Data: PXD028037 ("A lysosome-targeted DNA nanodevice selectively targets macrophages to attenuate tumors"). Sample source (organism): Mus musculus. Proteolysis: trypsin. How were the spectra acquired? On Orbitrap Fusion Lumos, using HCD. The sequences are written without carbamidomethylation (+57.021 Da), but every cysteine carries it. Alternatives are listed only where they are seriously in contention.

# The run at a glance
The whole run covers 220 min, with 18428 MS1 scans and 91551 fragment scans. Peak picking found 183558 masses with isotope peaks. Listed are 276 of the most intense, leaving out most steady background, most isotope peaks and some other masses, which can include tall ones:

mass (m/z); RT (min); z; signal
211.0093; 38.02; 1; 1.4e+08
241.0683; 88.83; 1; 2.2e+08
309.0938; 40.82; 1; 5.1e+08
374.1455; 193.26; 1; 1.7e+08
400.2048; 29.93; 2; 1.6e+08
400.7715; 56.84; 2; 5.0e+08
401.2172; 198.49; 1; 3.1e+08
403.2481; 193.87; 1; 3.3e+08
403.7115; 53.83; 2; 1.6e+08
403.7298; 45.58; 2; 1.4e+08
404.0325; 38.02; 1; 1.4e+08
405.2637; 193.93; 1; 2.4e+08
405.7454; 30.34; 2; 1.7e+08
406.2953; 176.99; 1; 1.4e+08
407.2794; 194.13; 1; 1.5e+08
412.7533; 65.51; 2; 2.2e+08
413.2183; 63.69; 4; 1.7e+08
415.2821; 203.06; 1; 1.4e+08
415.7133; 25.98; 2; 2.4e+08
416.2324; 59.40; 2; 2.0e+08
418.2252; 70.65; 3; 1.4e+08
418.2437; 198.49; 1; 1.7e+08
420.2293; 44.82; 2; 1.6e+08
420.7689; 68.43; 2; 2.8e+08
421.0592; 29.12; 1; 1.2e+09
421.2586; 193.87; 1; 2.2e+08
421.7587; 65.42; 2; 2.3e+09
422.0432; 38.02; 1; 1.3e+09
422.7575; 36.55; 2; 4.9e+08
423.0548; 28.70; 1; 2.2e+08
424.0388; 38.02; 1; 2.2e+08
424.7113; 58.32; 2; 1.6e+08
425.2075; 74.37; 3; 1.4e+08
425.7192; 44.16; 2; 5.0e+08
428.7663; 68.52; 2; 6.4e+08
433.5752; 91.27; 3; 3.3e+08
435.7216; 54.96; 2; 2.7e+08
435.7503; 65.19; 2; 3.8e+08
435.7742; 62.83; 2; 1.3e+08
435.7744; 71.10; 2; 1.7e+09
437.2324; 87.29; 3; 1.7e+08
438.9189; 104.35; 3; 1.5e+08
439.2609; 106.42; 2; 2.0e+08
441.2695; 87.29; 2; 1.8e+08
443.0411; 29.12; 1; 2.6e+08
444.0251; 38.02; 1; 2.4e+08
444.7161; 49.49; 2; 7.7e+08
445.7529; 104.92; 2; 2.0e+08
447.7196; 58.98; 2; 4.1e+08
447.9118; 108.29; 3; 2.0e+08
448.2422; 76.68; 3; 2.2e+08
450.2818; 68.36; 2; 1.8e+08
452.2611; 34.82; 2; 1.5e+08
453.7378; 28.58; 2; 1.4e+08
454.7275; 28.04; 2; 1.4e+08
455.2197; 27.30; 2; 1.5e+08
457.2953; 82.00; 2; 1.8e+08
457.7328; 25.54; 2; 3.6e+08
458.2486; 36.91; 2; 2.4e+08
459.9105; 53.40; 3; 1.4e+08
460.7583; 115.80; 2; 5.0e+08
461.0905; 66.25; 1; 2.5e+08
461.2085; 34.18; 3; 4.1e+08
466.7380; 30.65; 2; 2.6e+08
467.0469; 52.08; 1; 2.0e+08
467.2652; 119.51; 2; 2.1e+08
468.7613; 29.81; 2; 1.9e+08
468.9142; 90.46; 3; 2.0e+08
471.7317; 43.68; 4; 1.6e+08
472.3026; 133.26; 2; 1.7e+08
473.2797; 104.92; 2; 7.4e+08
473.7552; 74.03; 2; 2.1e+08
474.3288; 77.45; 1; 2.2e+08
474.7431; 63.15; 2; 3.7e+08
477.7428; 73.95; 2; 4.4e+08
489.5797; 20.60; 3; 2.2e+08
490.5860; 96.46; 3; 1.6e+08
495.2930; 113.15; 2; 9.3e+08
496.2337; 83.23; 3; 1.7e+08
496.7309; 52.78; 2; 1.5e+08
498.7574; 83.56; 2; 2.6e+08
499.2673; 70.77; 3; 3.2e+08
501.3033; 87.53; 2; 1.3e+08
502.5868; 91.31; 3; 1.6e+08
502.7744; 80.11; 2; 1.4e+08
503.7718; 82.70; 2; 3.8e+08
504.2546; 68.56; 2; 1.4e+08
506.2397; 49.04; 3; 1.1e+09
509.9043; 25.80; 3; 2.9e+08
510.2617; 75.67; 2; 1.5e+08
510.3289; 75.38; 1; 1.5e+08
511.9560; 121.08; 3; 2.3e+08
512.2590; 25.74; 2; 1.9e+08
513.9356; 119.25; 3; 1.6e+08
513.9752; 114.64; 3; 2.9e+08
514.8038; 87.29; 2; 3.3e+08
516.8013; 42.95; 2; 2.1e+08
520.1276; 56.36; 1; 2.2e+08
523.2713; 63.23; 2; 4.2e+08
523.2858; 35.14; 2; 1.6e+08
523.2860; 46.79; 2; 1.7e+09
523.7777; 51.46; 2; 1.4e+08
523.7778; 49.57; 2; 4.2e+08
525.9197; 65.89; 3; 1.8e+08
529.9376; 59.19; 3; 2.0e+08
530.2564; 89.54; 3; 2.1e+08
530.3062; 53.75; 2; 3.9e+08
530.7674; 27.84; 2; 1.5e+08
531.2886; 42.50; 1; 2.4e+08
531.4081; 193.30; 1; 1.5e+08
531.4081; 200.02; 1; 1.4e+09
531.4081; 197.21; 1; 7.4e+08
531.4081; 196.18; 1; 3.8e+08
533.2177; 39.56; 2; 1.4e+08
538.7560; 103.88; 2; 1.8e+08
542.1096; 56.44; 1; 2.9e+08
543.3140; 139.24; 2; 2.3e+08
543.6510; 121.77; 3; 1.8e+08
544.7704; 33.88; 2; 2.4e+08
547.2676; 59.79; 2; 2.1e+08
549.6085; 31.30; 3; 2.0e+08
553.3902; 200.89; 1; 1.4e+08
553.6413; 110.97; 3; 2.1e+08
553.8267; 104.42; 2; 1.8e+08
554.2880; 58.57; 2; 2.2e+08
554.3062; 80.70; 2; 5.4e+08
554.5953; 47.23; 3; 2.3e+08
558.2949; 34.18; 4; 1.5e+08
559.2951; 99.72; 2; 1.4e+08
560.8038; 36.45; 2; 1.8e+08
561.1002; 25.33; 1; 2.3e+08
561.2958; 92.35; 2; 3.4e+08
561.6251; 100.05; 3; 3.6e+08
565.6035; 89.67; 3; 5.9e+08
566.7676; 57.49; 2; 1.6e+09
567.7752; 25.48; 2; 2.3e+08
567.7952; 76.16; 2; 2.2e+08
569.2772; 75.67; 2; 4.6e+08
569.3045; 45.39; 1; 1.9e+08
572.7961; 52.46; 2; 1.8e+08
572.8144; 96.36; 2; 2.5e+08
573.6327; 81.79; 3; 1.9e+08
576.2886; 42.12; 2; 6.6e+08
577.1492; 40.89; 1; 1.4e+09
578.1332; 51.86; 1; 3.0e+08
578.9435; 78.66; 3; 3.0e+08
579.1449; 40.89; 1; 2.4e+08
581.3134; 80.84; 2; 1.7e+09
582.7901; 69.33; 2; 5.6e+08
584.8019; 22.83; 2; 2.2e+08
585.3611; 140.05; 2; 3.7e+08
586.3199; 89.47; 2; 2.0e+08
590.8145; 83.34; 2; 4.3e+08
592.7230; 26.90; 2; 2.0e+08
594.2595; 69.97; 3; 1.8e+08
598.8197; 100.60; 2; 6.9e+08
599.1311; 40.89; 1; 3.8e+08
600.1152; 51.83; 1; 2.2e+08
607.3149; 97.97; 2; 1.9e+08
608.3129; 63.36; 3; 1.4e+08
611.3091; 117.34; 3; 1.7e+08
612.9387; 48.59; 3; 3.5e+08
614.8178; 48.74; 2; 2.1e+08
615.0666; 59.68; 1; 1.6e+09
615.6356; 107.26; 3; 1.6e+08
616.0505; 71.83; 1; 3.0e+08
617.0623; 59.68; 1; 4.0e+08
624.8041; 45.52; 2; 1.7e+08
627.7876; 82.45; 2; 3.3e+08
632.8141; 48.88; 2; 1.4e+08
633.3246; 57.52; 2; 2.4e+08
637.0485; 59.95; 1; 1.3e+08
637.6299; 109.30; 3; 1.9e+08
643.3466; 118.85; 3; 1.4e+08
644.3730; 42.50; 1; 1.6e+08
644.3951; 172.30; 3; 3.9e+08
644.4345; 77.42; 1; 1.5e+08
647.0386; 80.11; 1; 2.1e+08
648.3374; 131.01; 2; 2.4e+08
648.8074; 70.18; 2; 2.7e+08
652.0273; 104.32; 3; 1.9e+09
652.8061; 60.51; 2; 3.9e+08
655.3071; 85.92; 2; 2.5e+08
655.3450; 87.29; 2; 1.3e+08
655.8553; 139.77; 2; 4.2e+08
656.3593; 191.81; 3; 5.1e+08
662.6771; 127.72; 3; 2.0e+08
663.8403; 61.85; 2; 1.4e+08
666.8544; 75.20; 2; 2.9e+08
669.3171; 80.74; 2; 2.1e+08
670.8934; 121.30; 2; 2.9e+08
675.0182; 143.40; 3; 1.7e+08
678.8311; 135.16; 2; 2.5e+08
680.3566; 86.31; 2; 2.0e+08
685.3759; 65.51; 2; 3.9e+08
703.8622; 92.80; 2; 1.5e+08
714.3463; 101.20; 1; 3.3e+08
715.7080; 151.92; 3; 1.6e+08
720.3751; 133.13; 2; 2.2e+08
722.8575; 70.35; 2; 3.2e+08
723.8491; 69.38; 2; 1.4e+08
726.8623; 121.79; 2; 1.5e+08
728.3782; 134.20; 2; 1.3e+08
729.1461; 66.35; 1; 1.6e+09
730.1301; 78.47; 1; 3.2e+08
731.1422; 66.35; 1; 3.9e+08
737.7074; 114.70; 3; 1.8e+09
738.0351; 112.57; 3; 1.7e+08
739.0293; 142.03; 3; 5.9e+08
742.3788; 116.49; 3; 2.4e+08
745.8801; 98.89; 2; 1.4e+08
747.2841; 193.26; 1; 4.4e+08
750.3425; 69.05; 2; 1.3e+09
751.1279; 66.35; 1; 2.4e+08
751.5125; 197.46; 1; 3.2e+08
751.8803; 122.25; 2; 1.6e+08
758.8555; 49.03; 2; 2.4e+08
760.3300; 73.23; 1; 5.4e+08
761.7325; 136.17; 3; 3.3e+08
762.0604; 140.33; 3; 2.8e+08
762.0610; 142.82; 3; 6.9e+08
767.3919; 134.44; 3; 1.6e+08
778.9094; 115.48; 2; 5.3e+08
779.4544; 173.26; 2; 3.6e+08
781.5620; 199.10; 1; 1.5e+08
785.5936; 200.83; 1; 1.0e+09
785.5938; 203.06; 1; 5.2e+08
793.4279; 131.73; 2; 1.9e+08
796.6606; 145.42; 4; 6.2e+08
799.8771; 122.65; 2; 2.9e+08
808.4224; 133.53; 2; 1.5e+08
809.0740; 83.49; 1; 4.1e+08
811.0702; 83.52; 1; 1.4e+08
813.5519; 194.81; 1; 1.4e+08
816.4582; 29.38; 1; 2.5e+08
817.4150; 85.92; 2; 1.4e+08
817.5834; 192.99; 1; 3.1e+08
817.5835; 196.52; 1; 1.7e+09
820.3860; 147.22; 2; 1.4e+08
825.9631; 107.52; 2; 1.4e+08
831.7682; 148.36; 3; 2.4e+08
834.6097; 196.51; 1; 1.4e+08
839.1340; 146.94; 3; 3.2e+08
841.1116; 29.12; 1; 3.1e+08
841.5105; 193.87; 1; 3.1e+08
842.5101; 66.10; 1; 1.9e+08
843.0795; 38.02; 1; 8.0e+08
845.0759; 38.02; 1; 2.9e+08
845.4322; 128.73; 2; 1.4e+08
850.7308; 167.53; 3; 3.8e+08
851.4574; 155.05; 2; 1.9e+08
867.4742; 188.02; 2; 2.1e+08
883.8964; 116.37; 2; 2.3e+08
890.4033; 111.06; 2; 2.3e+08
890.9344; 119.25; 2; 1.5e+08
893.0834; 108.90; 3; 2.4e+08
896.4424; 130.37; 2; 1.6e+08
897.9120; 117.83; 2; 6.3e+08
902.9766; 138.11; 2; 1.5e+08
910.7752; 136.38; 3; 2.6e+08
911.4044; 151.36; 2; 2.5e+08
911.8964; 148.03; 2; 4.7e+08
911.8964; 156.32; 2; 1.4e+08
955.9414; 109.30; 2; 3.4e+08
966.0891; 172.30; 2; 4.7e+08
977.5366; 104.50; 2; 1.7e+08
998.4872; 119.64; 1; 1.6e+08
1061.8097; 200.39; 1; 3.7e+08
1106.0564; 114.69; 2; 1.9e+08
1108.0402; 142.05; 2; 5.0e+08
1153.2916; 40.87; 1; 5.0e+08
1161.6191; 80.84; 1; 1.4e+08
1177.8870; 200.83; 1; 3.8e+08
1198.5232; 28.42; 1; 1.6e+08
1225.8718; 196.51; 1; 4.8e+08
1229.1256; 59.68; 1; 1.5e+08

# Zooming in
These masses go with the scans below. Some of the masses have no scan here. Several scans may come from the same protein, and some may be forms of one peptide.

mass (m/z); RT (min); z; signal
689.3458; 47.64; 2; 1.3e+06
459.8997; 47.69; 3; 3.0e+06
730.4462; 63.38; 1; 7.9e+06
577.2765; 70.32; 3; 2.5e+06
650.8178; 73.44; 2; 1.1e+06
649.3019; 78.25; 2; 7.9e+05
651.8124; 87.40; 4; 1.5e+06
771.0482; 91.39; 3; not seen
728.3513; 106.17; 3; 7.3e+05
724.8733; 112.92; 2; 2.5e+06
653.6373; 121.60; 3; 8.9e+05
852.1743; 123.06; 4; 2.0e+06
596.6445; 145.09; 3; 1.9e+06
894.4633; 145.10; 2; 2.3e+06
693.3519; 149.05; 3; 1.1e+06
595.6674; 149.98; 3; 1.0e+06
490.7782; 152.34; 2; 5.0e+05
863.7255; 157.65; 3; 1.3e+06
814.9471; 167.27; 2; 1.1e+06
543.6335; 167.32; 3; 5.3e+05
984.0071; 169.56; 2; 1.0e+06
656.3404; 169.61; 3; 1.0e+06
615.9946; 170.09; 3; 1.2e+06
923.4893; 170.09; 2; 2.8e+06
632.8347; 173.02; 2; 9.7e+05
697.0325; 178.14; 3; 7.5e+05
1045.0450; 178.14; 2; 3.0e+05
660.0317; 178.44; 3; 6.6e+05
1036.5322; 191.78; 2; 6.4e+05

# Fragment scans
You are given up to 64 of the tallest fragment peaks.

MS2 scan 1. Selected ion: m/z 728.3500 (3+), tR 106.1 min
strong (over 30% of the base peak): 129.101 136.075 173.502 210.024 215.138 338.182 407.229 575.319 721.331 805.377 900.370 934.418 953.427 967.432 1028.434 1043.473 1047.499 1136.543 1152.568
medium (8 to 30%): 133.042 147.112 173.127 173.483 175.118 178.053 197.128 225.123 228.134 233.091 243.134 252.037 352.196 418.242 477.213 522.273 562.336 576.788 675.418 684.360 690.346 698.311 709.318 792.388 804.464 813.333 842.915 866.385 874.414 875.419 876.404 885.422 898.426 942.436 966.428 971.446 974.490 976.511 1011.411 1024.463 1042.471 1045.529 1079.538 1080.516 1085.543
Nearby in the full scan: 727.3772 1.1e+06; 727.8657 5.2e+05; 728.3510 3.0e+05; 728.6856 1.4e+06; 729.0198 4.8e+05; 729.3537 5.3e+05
Top candidate: TLHPLLEDGCIEDDPAPYK (0.99)
Protein: E3 ubiquitin-protein ligase RNF213 (Rnf213, E9Q555)
Ions assigned:
129.101	y1-H2O
133.042	Imm-C(cam)
136.075	Imm-Y
147.112	y1
197.128	b2-H2O
215.138	b2
352.196	b3
407.229	y3
562.336	b5
575.319	y5
675.418	b6
690.346	y6
804.464	b7
805.377	y7
934.418	y8
976.511	b9
1047.499	y9
1136.543	b10

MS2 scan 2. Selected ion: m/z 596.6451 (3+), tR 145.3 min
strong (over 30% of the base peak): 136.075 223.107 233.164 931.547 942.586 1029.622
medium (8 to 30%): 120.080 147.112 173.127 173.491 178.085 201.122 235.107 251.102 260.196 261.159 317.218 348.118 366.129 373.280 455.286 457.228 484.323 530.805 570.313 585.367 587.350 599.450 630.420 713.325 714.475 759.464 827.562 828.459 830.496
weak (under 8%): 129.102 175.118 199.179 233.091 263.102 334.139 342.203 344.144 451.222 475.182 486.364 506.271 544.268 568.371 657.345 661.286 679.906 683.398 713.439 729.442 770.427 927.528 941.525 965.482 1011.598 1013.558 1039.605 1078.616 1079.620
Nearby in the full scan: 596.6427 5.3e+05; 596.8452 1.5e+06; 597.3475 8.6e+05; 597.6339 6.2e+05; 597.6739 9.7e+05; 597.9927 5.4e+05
Top candidate: SLSPFDDVVDQTPVIR (0.90)
Protein: E3 ubiquitin-protein ligase RNF213 (Rnf213, E9Q555)
Ions assigned:
120.080	Imm-F
173.127	a2
175.118	y1
201.122	b2
484.323	y4
585.367	y5
713.439	y6
828.459	y7
927.528	y8
Another precursor seems to contribute: LFTAESLIGLK, 2+, precursor 596.35. Ions: y1 147.112, y2 260.196, b2 261.159, y3 317.218, y6 630.420, y7 759.464, y8 830.496, y9 931.547, y10 1078.616

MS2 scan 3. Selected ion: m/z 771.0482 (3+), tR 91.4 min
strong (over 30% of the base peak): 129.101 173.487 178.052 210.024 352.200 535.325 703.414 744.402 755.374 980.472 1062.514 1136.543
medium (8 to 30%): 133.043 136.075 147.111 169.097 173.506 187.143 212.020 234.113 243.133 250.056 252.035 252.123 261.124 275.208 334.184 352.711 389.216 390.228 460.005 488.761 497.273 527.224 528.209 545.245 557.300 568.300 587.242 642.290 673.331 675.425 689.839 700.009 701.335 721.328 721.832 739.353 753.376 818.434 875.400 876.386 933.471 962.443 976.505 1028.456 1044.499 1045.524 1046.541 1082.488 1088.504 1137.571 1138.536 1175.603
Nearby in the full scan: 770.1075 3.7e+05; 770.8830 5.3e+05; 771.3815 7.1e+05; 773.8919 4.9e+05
Against scan 1, the neutral mass is about 128.09 Da heavier. The peaks in common include scan 1's b3, b6, b9, b10 and y1. Moved by the same mass: scan 1's y3 to 535.325 (y4 here), y5 to 703.414 (y6 here), y6 to 818.434 (y7 here), y7 to 933.471 (y8 here), y8 to 1062.514 (y9 here).
Top candidate: TLHPLLEDGCIEDDPAPYKK (0.99)
Protein: E3 ubiquitin-protein ligase RNF213 (Rnf213, E9Q555)
Ions assigned:
129.101	y1-H2O
133.043	Imm-C(cam)
136.075	Imm-Y
147.111	y1
187.143	a2
275.208	y2
334.184	b3-H2O
352.200	b3
389.216	int. PYK
488.761	b9++
535.325	y4
568.300	int. PLLED
675.425	b6
689.839	b12++
703.414	y6
818.434	y7
875.400	y15++
933.471	y8
976.505	b9
980.472	y17++
1044.499	y9-H2O
1062.514	y9
1136.543	b10
1175.603	y10

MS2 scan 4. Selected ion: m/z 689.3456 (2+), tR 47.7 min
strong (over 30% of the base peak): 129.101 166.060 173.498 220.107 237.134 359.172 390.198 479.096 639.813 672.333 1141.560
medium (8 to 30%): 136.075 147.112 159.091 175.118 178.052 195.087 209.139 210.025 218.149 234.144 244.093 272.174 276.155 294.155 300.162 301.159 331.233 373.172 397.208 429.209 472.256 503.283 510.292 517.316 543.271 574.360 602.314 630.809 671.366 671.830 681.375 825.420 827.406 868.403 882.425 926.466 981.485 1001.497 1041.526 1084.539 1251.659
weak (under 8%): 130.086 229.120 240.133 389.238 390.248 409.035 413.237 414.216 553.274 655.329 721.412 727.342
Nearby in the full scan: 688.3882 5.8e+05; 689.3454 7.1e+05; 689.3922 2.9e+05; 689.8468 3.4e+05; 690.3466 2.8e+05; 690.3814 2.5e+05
Top candidate: VHGGTTPSMIYSK (0.99)
Protein: E3 ubiquitin-protein ligase RNF213 (Rnf213, E9Q555)
Ions assigned:
129.101	y1-H2O
130.086	y1-NH3
136.075	Imm-Y
147.112	y1
209.139	a2
234.144	y2
237.134	b2
294.155	b3
397.208	y3
510.292	y4
553.274	b6
630.809	y12-H2O++
639.813	y12++
825.420	y7
868.403	b9
926.466	y8
981.485	b10
1084.539	y10
1141.560	y11

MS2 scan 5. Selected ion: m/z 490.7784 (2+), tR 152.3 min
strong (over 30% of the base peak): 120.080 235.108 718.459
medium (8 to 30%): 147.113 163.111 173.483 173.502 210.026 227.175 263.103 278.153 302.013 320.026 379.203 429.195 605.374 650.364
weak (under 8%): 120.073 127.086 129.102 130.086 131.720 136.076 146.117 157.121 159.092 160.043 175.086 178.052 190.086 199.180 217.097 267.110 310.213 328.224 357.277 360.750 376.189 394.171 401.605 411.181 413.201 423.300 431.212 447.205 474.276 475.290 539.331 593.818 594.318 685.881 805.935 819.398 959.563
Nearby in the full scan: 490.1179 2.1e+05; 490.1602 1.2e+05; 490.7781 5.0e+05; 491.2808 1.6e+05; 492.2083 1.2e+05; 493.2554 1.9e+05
Top candidate: DFLLLTMK (0.99)
Protein: E3 ubiquitin-protein ligase RNF213 (Rnf213, E9Q555)
Ions assigned:
120.080	Imm-F
129.102	y1-H2O
130.086	y1-NH3
147.113	y1
199.180	int. LL-CO
227.175	int. LL
235.108	a2
263.103	b2
278.153	y2
310.213	int. LLT-H2O
328.224	int. LLT
376.189	b3
379.203	y3
474.276	y4-H2O
605.374	y5
718.459	y6

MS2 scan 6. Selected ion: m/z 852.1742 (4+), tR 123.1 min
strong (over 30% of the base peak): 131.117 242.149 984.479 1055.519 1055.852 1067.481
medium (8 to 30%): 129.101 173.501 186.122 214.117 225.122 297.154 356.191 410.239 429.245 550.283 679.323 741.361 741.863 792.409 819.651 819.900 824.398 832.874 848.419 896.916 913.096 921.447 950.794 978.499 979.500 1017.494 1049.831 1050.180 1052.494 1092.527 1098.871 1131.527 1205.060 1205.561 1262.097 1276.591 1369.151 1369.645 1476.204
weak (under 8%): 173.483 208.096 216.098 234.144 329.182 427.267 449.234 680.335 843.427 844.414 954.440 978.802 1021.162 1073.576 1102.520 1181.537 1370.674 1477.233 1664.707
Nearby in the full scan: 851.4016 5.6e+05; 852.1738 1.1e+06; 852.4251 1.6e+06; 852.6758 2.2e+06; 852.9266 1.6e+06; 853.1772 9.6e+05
Top candidate: LQNVTISQLFKPEDKPEQEEMEIETSQSK (0.99)
Protein: E3 ubiquitin-protein ligase RNF213 (Rnf213, E9Q555)
Ions assigned:
129.101	y1-H2O
186.122	int. NV-CO
214.117	int. NV
216.098	int. SQ
225.122	y4++
234.144	y2
242.149	b2
329.182	int. ISQ
356.191	b3
449.234	y4
550.283	y5
679.323	y6
792.409	y7
832.874	y14++
896.916	y15++
913.096	y23+++
921.447	y8
950.794	y24+++
954.440	y16++
984.479	y25+++
1017.494	y26+++
1052.494	y9
1055.519	y27+++
1055.852	y27+++ M+1
1067.481	y18++
1131.527	y19++
1181.537	y10
1205.060	y20++
1205.561	y20++ M+1
1369.151	y23++
1369.645	y23++ M+1
1476.204	y25++
1664.707	y14

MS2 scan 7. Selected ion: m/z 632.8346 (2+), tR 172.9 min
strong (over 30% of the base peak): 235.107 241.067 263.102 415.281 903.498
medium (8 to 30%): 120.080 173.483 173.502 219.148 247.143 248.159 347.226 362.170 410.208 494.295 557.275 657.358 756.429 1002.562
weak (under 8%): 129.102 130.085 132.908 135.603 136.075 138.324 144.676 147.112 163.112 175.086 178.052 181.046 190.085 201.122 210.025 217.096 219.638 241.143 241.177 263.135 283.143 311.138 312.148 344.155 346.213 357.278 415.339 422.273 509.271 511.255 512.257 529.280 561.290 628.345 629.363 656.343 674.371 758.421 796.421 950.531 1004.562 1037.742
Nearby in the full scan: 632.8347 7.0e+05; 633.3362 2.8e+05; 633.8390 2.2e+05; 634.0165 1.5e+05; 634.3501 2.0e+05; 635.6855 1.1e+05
Top candidate: DFVFVYFVTK (0.99)
Protein: E3 ubiquitin-protein ligase RNF213 (Rnf213, E9Q555)
Ions assigned:
120.080	Imm-F
129.102	y1-H2O
130.085	y1-NH3
136.075	Imm-Y
147.112	y1
201.122	int. VT
219.148	int. FV-CO
235.107	a2
247.143	int. FV
248.159	y2
263.102	b2
283.143	int. YF-CO
311.138	int. YF
344.155	b3-H2O
346.213	int. VFV
347.226	y3
362.170	b3
410.208	int. FVY
494.295	y4
509.271	int. VFVY
511.255	int. YFVT
557.275	int. FVYF
657.358	y5
756.429	y6
903.498	y7
1002.562	y8

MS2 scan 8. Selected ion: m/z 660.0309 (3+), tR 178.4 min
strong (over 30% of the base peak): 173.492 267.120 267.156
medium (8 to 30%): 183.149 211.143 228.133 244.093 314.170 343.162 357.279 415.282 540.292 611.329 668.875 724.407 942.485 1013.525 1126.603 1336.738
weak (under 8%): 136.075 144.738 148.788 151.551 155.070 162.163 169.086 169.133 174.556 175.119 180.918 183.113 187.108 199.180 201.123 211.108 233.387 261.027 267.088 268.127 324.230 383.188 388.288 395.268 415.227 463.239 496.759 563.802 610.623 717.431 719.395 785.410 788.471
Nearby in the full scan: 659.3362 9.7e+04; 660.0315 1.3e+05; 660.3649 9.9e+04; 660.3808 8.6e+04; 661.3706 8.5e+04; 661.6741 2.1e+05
Top candidate: VQDVVTPILASMIAHIDR (0.99)
Protein: E3 ubiquitin-protein ligase RNF213 (Rnf213, E9Q555)
Ions assigned:
175.119	y1
211.108	b2-NH3
228.133	b2
314.170	int. DVV
324.230	int. PIL
343.162	b3
395.268	int. PILA
463.239	y8-NH3++
540.292	y4
563.802	y10++
611.329	y5
668.875	y12++
719.395	y13++
724.407	y6
942.485	y8
1013.525	y9
1126.603	y10
1336.738	y12

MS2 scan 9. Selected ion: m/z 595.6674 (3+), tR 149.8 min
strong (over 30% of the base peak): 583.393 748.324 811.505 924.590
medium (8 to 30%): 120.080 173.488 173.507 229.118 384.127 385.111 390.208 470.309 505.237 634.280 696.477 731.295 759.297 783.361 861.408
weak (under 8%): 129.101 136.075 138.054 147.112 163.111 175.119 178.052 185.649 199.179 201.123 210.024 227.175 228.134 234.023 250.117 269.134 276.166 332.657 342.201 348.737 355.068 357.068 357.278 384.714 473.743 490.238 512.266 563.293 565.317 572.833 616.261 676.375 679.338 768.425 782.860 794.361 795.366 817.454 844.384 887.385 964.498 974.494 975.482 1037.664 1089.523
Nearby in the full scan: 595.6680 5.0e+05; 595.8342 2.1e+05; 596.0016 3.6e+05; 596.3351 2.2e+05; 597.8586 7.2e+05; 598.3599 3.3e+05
Top candidate: RVTILLDLLNEDNTR (0.99)
Protein: E3 ubiquitin-protein ligase RNF213 (Rnf213, E9Q555)
Ions assigned:
120.080	b2-NH3++
175.119	y1
199.179	int. IL-CO
201.123	int. VT
227.175	int. IL
228.134	int. LN
229.118	int. LD
276.166	y2
342.201	int. LLD
390.208	y3
470.309	b4
505.237	y4
583.393	b5
634.280	y5
696.477	b6
731.295	y6-NH3
748.324	y6
811.505	b7
844.384	y7-NH3
861.408	y7
924.590	b8
974.494	y8
1037.664	b9
1089.523	y9

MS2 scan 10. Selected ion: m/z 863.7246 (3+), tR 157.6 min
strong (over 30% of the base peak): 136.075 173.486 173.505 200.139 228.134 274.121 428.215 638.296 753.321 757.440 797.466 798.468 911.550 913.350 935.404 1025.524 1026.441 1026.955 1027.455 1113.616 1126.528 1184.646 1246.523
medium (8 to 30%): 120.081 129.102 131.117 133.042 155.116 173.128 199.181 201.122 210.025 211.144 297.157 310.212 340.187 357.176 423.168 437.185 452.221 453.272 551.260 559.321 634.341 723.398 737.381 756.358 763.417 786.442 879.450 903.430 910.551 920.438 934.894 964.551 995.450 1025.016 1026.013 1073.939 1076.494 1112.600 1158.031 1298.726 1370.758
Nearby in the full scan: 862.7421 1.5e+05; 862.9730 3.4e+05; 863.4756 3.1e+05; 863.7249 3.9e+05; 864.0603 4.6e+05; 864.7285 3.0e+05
Top candidate: NLSTPLELVCSEGYLCDSGSMTR (0.90)
Protein: E3 ubiquitin-protein ligase RNF213 (Rnf213, E9Q555)
Ions assigned:
133.042	Imm-C(cam)
136.075	Imm-Y
200.139	a2
228.134	b2
297.157	b3-H2O
340.187	int. PLE
437.185	int. YLC
453.272	int. PLEL
551.260	y5
638.296	y6
737.381	b7-H2O
753.321	y7
913.350	y8
1026.441	y9
1246.523	y11
Another precursor seems to contribute: NIEALASDLPNLGQLR, 2+, precursor 862.47. Ions: b3 357.176, b4 428.215, y7 797.466, y8 910.551

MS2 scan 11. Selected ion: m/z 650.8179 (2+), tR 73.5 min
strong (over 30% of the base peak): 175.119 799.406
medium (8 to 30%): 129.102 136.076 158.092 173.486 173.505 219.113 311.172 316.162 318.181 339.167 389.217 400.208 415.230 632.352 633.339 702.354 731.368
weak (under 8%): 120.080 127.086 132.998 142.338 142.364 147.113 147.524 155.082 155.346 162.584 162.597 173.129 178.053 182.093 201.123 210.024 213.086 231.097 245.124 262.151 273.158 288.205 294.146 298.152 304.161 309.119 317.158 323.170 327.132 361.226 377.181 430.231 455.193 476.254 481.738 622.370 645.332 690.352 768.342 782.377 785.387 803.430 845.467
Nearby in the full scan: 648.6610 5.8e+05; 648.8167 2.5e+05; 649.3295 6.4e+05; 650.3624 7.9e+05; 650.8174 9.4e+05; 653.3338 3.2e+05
Top candidate: [-17.0265]-QNIYPGPQASSR (0.99)
Protein: E3 ubiquitin-protein ligase RNF213 (Rnf213, E9Q555)
Ions assigned:
127.086	int. PG-CO
136.076	Imm-Y
155.082	int. PG
158.092	y1-NH3
175.119	y1
245.124	y2-NH3
262.151	y2
311.172	a3
323.170	y6++
339.167	b3
400.208	y8++
481.738	y9++
645.332	y6
702.354	y7
782.377	y8-NH3
799.406	y8

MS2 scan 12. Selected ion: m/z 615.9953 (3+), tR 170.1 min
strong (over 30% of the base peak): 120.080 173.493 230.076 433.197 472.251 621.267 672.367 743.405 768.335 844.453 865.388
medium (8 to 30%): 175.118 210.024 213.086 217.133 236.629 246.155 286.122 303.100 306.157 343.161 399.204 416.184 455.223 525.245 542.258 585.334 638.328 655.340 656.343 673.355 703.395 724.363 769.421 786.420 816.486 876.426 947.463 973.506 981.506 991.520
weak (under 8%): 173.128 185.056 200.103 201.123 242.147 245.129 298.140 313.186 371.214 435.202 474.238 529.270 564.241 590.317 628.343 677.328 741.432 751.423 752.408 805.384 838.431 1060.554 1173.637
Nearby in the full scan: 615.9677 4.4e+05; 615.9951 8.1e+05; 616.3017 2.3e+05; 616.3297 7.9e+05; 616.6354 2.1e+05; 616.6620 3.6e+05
Top candidate: DNIQALSIFTASLPEAR (0.99)
Protein: E3 ubiquitin-protein ligase RNF213 (Rnf213, E9Q555)
Ions assigned:
120.080	Imm-F
173.128	int. LS-CO
175.118	y1
200.103	int. QA
201.123	int. LS
230.076	b2
236.629	y4++
246.155	y2
298.140	int. PEA
313.186	int. IQA
343.161	b3
455.223	y4-NH3
472.251	y4
542.258	b5
585.334	y5
655.340	b6
672.367	y6
724.363	b7-H2O
743.405	y7
752.408	y14++
838.431	b8-NH3
844.453	y8
973.506	y9-H2O
991.520	y9
Another precursor seems to contribute: LPGMIGSLPDPFGEEMR, 3+, precursor 615.97. Ions: y2 306.157, b4 399.204, y3 435.202, y4 564.241, y5 621.267, b7 656.343, y6 768.335, y7 865.388, b10 981.506

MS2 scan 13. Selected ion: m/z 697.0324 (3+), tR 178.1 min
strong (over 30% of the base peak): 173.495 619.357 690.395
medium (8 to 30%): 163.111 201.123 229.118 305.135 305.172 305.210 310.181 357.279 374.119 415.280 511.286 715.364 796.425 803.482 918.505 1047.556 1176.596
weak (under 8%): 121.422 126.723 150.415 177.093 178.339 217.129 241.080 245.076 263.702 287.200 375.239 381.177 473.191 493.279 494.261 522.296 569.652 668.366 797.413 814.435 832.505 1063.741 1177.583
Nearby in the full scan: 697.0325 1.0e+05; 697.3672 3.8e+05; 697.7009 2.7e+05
Top candidate: QSVTIGEVVEEDLAPFSLR (0.99)
Protein: E3 ubiquitin-protein ligase RNF213 (Rnf213, E9Q555)
Ions assigned:
201.123	int. VT
229.118	int. EV
245.076	int. ED
310.181	y5++
374.119	int. EED
375.239	y3
473.191	int. VEED
511.286	b5-H2O
619.357	y5
690.395	y6
715.364	b7
796.425	b8-H2O
797.413	b8-NH3
803.482	y7
814.435	b8
918.505	y8
1047.556	y9
1176.596	y10

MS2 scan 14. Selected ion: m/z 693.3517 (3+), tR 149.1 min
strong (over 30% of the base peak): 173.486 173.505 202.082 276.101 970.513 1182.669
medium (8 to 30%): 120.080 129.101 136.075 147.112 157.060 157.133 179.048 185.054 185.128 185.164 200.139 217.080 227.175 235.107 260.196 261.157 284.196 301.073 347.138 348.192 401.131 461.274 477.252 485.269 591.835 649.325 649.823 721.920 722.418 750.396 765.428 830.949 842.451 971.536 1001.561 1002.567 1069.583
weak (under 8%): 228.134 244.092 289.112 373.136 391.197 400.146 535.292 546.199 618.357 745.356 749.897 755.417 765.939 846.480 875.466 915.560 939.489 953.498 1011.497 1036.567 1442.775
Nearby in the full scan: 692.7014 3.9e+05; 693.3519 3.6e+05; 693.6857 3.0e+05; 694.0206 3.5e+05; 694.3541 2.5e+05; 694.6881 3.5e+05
Top candidate: SNSEMSFILVQSHMNLLK (0.99)
Protein: E3 ubiquitin-protein ligase RNF213 (Rnf213, E9Q555)
Ions assigned:
120.080	Imm-F
129.101	y1-H2O
147.112	y1
185.054	b2-NH3
202.082	b2
260.196	y2
289.112	b3
348.192	int. SFI
400.146	b4-H2O
401.131	b4-NH3
461.274	int. SFIL
477.252	y8-NH3++
535.292	y9++
591.835	y10++
618.357	y5
721.920	y12++
722.418	y12++ M+1
755.417	y6
765.428	y13++
830.949	y14++
842.451	y7
953.498	y8-NH3
970.513	y8
1069.583	y9
1182.669	y10

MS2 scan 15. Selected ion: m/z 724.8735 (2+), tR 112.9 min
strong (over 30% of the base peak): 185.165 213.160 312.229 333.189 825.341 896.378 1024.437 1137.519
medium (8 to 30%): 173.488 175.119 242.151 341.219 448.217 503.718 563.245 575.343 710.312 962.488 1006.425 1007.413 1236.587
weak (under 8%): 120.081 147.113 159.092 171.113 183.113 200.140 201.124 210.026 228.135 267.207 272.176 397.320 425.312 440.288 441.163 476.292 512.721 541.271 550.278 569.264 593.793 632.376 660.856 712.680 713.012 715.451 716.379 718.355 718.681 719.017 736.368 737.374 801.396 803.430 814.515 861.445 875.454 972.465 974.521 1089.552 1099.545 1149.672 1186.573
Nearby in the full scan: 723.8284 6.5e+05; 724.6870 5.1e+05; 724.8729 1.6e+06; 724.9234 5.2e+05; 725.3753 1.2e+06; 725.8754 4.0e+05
Top candidate: VLVIQADFDDGTR (0.99)
Protein: E3 ubiquitin-protein ligase RNF213 (Rnf213, E9Q555)
Ions assigned:
120.081	Imm-F
175.119	y1
185.165	a2
213.160	b2
242.151	int. IQ
312.229	b3
333.189	y3
341.219	int. VIQ
397.320	a4
425.312	b4
448.217	y4
503.718	y9-H2O++
512.721	y9++
563.245	y5
569.264	y10++
710.312	y6
825.341	y7
896.378	y8
1006.425	y9-H2O
1007.413	y9-NH3
1024.437	y9
1137.519	y10
1236.587	y11

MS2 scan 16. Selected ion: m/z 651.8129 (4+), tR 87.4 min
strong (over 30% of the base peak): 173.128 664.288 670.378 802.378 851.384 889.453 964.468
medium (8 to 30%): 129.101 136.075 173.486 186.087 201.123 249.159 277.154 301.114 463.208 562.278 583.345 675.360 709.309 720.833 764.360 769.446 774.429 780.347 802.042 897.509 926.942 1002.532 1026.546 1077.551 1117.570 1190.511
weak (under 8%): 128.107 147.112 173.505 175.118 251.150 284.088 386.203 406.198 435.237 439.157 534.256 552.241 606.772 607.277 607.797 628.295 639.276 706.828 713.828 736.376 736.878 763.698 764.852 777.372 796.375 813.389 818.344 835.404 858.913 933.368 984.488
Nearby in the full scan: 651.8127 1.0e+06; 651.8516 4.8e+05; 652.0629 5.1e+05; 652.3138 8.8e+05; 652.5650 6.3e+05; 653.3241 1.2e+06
Top candidate: TVDGEHLHEDSGLHIIAACNPYR (0.99)
Protein: E3 ubiquitin-protein ligase RNF213 (Rnf213, E9Q555)
Ions assigned:
136.075	Imm-Y
173.128	a2
175.118	y1
201.123	b2
435.237	y3
439.157	int. DGEH
639.276	b6
709.309	y5
736.376	y13++
736.878	y13++ M+1
763.698	y20+++
780.347	y6
802.042	y21+++
802.378	y21+++ M+1
851.384	y7
926.942	y16++
964.468	y8
1077.551	y9
Another precursor seems to contribute: GQDIDVLVCQR, 2+, precursor 651.83. Ions: b2 186.087, b3 301.114, y3 463.208, y4 562.278, b6 628.295, y5 675.360, y6 774.429, y7 889.453, y9 1117.570

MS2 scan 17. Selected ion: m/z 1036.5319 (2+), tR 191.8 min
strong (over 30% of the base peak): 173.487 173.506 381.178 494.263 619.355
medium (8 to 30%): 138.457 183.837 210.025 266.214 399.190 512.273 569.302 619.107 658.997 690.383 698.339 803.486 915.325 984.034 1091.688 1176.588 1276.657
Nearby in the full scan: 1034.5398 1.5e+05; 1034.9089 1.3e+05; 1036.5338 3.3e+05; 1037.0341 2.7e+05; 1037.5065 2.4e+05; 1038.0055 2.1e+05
Compared with scan 13, this peptide measures about 17.03 Da lighter. Shared peaks include that scan's y5, y6, y7 and y10. Moved by the same mass: that scan's b7 to 698.339.
Top candidate: [-17.0265]-QSVTIGEVVEEDLAPFSLR (0.90)
Protein: E3 ubiquitin-protein ligase RNF213 (Rnf213, E9Q555)
Ions assigned:
381.178	b4-H2O
399.190	b4
494.263	b5-H2O
512.273	b5
569.302	b6
619.355	y5
690.383	y6
698.339	b7
803.486	y7
1176.588	y10

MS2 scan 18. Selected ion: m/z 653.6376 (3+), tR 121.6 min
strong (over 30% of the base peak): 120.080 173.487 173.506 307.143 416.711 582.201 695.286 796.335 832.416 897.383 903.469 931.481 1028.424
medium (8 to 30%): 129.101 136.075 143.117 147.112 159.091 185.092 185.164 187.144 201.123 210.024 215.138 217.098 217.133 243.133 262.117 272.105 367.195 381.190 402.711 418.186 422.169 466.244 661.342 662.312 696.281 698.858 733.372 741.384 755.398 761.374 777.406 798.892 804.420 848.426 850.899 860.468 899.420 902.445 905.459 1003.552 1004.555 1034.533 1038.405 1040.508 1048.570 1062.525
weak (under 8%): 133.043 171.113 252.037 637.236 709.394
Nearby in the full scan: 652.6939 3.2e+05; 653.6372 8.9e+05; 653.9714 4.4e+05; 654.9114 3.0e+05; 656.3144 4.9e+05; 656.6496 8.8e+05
Top candidate: TCRPFVAVMTTLCDCK (0.99)
Protein: E3 ubiquitin-protein ligase RNF213 (Rnf213, E9Q555)
Ions assigned:
120.080	Imm-F
129.101	y1-H2O
133.043	Imm-C(cam)
143.117	int. VA-CO
147.112	y1
171.113	int. VA
187.144	int. TL-CO
215.138	int. TL
307.143	y2
381.190	b6++
416.711	b7++
418.186	b3
422.169	y3
466.244	b8++
582.201	y4
662.312	b5
695.286	y5
761.374	b6
796.335	y6
804.420	a7
832.416	b7
897.383	y7
931.481	b8
1028.424	y8
1034.533	a9
1062.525	b9

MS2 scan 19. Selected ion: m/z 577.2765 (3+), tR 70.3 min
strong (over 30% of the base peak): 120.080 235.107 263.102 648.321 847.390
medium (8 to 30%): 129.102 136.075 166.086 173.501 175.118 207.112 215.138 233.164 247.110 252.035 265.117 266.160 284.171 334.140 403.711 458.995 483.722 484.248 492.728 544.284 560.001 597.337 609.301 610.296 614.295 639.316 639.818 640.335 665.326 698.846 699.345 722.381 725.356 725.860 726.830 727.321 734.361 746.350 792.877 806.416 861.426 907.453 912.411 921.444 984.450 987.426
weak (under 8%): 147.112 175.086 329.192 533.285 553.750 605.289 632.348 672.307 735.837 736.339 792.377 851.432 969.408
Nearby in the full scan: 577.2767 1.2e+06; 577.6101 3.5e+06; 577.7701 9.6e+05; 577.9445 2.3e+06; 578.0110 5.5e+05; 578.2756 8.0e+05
Top candidate: DFATPTLHTSDQSPGR (0.99)
Protein: E3 ubiquitin-protein ligase RNF213 (Rnf213, E9Q555)
Ions assigned:
120.080	Imm-F
175.118	y1
215.138	int. TL
235.107	a2
263.102	b2
329.192	y3
334.140	b3
483.722	y9-H2O++
492.728	y9++
544.284	y5
639.316	y12-H2O++
639.818	y12-H2O++ M+1
648.321	y12++
698.846	y13++
699.345	y13++ M+1
725.356	y14-H2O++
725.860	y14-H2O++ M+1
734.361	y14++
746.350	y7
847.390	y8
984.450	y9

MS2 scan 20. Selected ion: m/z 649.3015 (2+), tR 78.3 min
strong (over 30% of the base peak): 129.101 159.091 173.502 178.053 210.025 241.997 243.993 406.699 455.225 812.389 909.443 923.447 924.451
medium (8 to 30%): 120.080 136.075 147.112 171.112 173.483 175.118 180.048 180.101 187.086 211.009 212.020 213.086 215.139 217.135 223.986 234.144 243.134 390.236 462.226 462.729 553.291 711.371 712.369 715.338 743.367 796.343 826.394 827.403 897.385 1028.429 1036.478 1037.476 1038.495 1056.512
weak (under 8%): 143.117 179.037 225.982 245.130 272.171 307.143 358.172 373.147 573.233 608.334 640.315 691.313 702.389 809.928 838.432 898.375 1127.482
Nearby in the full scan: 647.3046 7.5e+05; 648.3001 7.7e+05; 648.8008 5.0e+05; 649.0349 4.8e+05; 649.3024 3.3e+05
Relative to scan 18, this peptide measures about 661.30 Da lighter. Recurring here: that scan's y1, y2, y6, y7 and y8. Shifted by that mass: that scan's b7 to 171.112 (b2 here).
Top candidate: VAVMTTLCDCK (0.85) or anything else (0.15)
Protein: E3 ubiquitin-protein ligase RNF213 (Rnf213, E9Q555)
Ions assigned:
129.101	y1-H2O
143.117	a2
147.112	y1
171.112	b2
307.143	y2
796.343	y6
897.385	y7
1028.429	y8
1127.482	y9

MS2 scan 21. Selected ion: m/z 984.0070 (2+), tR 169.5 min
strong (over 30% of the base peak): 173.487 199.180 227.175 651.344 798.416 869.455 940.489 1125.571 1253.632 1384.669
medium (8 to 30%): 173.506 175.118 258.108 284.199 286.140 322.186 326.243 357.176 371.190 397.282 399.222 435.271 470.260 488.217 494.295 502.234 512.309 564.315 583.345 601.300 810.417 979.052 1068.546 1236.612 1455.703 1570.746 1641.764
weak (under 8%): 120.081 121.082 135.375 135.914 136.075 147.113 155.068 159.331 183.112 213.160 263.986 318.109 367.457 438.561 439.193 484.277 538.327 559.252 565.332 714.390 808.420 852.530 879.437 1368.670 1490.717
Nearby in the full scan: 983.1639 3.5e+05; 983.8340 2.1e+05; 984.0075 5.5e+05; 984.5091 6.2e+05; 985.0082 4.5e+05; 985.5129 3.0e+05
Top candidate: IIVADAMQGQAAFSELFR (0.99)
Protein: E3 ubiquitin-protein ligase RNF213 (Rnf213, E9Q555)
Ions assigned:
120.081	Imm-F
175.118	y1
199.180	a2
213.160	int. IV
227.175	b2
258.108	int. ADA
284.199	int. IVA
286.140	int. VAD
318.109	int. DAM
322.186	y2
326.243	b3
357.176	int. VADA
397.282	b4
399.222	int. IVAD
435.271	y3
494.295	b5-H2O
512.309	b5
564.315	y4
565.332	b6-H2O
583.345	b6
651.344	y5
714.390	b7
798.416	y6
869.455	y7
940.489	y8
1068.546	y9
1125.571	y10
1236.612	y11-NH3
1253.632	y11
1384.669	y12
1455.703	y13
1570.746	y14
1641.764	y15

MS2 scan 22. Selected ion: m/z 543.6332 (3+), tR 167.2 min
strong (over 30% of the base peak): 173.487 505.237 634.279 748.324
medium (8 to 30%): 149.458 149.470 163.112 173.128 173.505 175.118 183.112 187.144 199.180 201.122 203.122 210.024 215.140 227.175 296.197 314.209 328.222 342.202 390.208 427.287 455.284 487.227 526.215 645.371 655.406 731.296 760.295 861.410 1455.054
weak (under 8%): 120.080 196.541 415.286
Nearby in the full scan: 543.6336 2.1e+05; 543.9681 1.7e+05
Relative to scan 9, the neutral mass is about 156.10 Da lighter. Recurring here: scan 9's y1, y3, y4, y5, y6 and y7. Shifted by that mass: that scan's b4 to 314.209 (b3 here), b5 to 427.287 (b4 here), b7 to 655.406 (b6 here).
Top candidate: VTILLDLLNEDNTR (0.99)
Protein: E3 ubiquitin-protein ligase RNF213 (Rnf213, E9Q555)
Ions assigned:
173.128	a2
175.118	y1
183.112	b2-H2O
187.144	int. TI-CO
199.180	int. IL-CO
201.122	b2
215.140	int. TI
227.175	int. IL
296.197	b3-H2O
314.209	b3
328.222	int. TIL
342.202	int. LLD
390.208	y3
427.287	b4
455.284	int. ILLD
487.227	y4-H2O
505.237	y4
634.279	y5
655.406	b6
731.296	y6-NH3
748.324	y6
861.410	y7

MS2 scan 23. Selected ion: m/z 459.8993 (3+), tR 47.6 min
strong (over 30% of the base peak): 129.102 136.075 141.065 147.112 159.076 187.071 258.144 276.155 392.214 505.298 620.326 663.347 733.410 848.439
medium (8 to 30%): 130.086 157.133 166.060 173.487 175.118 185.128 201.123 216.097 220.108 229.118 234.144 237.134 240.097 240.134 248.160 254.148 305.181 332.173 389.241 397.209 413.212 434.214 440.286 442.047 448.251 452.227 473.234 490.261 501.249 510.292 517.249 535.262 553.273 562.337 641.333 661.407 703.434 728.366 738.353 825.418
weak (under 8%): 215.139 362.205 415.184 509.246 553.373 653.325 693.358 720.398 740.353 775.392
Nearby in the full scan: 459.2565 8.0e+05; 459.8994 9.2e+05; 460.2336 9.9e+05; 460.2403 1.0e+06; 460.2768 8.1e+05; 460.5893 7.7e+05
The same neutral mass as scan 4, in a different charge state and at about the same time. The peaks in common include that scan's b2, b6, y1, y2, y3, y4 and y7.
Top candidate: VHGGTTPSMIYSK (0.99)
Protein: E3 ubiquitin-protein ligase RNF213 (Rnf213, E9Q555)
Ions assigned:
129.102	y1-H2O
130.086	y1-NH3
136.075	Imm-Y
147.112	y1
216.097	int. GGT
234.144	y2
237.134	b2
397.209	y3
413.212	y7++
434.214	b5-H2O
452.227	b5
510.292	y4
535.262	b6-H2O
553.273	b6
641.333	y5
728.366	y6
825.418	y7

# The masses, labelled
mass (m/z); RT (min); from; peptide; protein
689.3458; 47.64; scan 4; VHGGTTPSMIYSK; Rnf213
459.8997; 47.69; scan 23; VHGGTTPSMIYSK; Rnf213
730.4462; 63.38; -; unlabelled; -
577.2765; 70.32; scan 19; DFATPTLHTSDQSPGR; Rnf213
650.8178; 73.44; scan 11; [-17.0265]-QNIYPGPQASSR; Rnf213
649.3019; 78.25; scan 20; VAVMTTLCDCK; Rnf213
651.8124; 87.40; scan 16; TVDGEHLHEDSGLHIIAACNPYR; Rnf213
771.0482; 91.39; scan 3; TLHPLLEDGCIEDDPAPYKK; Rnf213
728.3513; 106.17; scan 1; TLHPLLEDGCIEDDPAPYK; Rnf213
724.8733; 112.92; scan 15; VLVIQADFDDGTR; Rnf213
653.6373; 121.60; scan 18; TCRPFVAVMTTLCDCK; Rnf213
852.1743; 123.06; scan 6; LQNVTISQLFKPEDKPEQEEMEIETSQSK; Rnf213
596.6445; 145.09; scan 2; SLSPFDDVVDQTPVIR; Rnf213
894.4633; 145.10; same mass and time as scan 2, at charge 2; SLSPFDDVVDQTPVIR; Rnf213
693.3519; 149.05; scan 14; SNSEMSFILVQSHMNLLK; Rnf213
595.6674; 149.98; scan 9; RVTILLDLLNEDNTR; Rnf213
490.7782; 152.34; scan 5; DFLLLTMK; Rnf213
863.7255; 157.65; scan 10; NLSTPLELVCSEGYLCDSGSMTR; Rnf213
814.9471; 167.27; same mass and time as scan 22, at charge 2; VTILLDLLNEDNTR; Rnf213
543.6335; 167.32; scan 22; VTILLDLLNEDNTR; Rnf213
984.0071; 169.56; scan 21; IIVADAMQGQAAFSELFR; Rnf213
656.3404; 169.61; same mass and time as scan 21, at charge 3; IIVADAMQGQAAFSELFR; Rnf213
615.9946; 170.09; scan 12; DNIQALSIFTASLPEAR; Rnf213
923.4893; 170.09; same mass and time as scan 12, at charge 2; DNIQALSIFTASLPEAR; Rnf213
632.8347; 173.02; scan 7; DFVFVYFVTK; Rnf213
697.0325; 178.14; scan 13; QSVTIGEVVEEDLAPFSLR; Rnf213
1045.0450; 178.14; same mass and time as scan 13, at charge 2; QSVTIGEVVEEDLAPFSLR; Rnf213
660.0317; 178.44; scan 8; VQDVVTPILASMIAHIDR; Rnf213
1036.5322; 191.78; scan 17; [-17.0265]-QSVTIGEVVEEDLAPFSLR; Rnf213

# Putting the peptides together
- Scans 1, 2, 3, 4, 5, 6, 7, 8, 9, 10, 11, 12, 13, 14, 15, 16, 17, 18, 19, 20, 21, 22 and 23: 21 peptides of E3 ubiquitin-protein ligase RNF213 (Rnf213, E9Q555). These scans cover residues 2222-2256, 2412-2424, 2467-2489, 2741-2758, 2820-2839, 2952-2968, 2981-2992, 3333-3345, 3369-3378, 3417-3445, 3505-3519, 3574-3591, 3632-3649, 3716-3723, 3838-3860, 3917-3932 and 4066-4081 of its 5148 residues.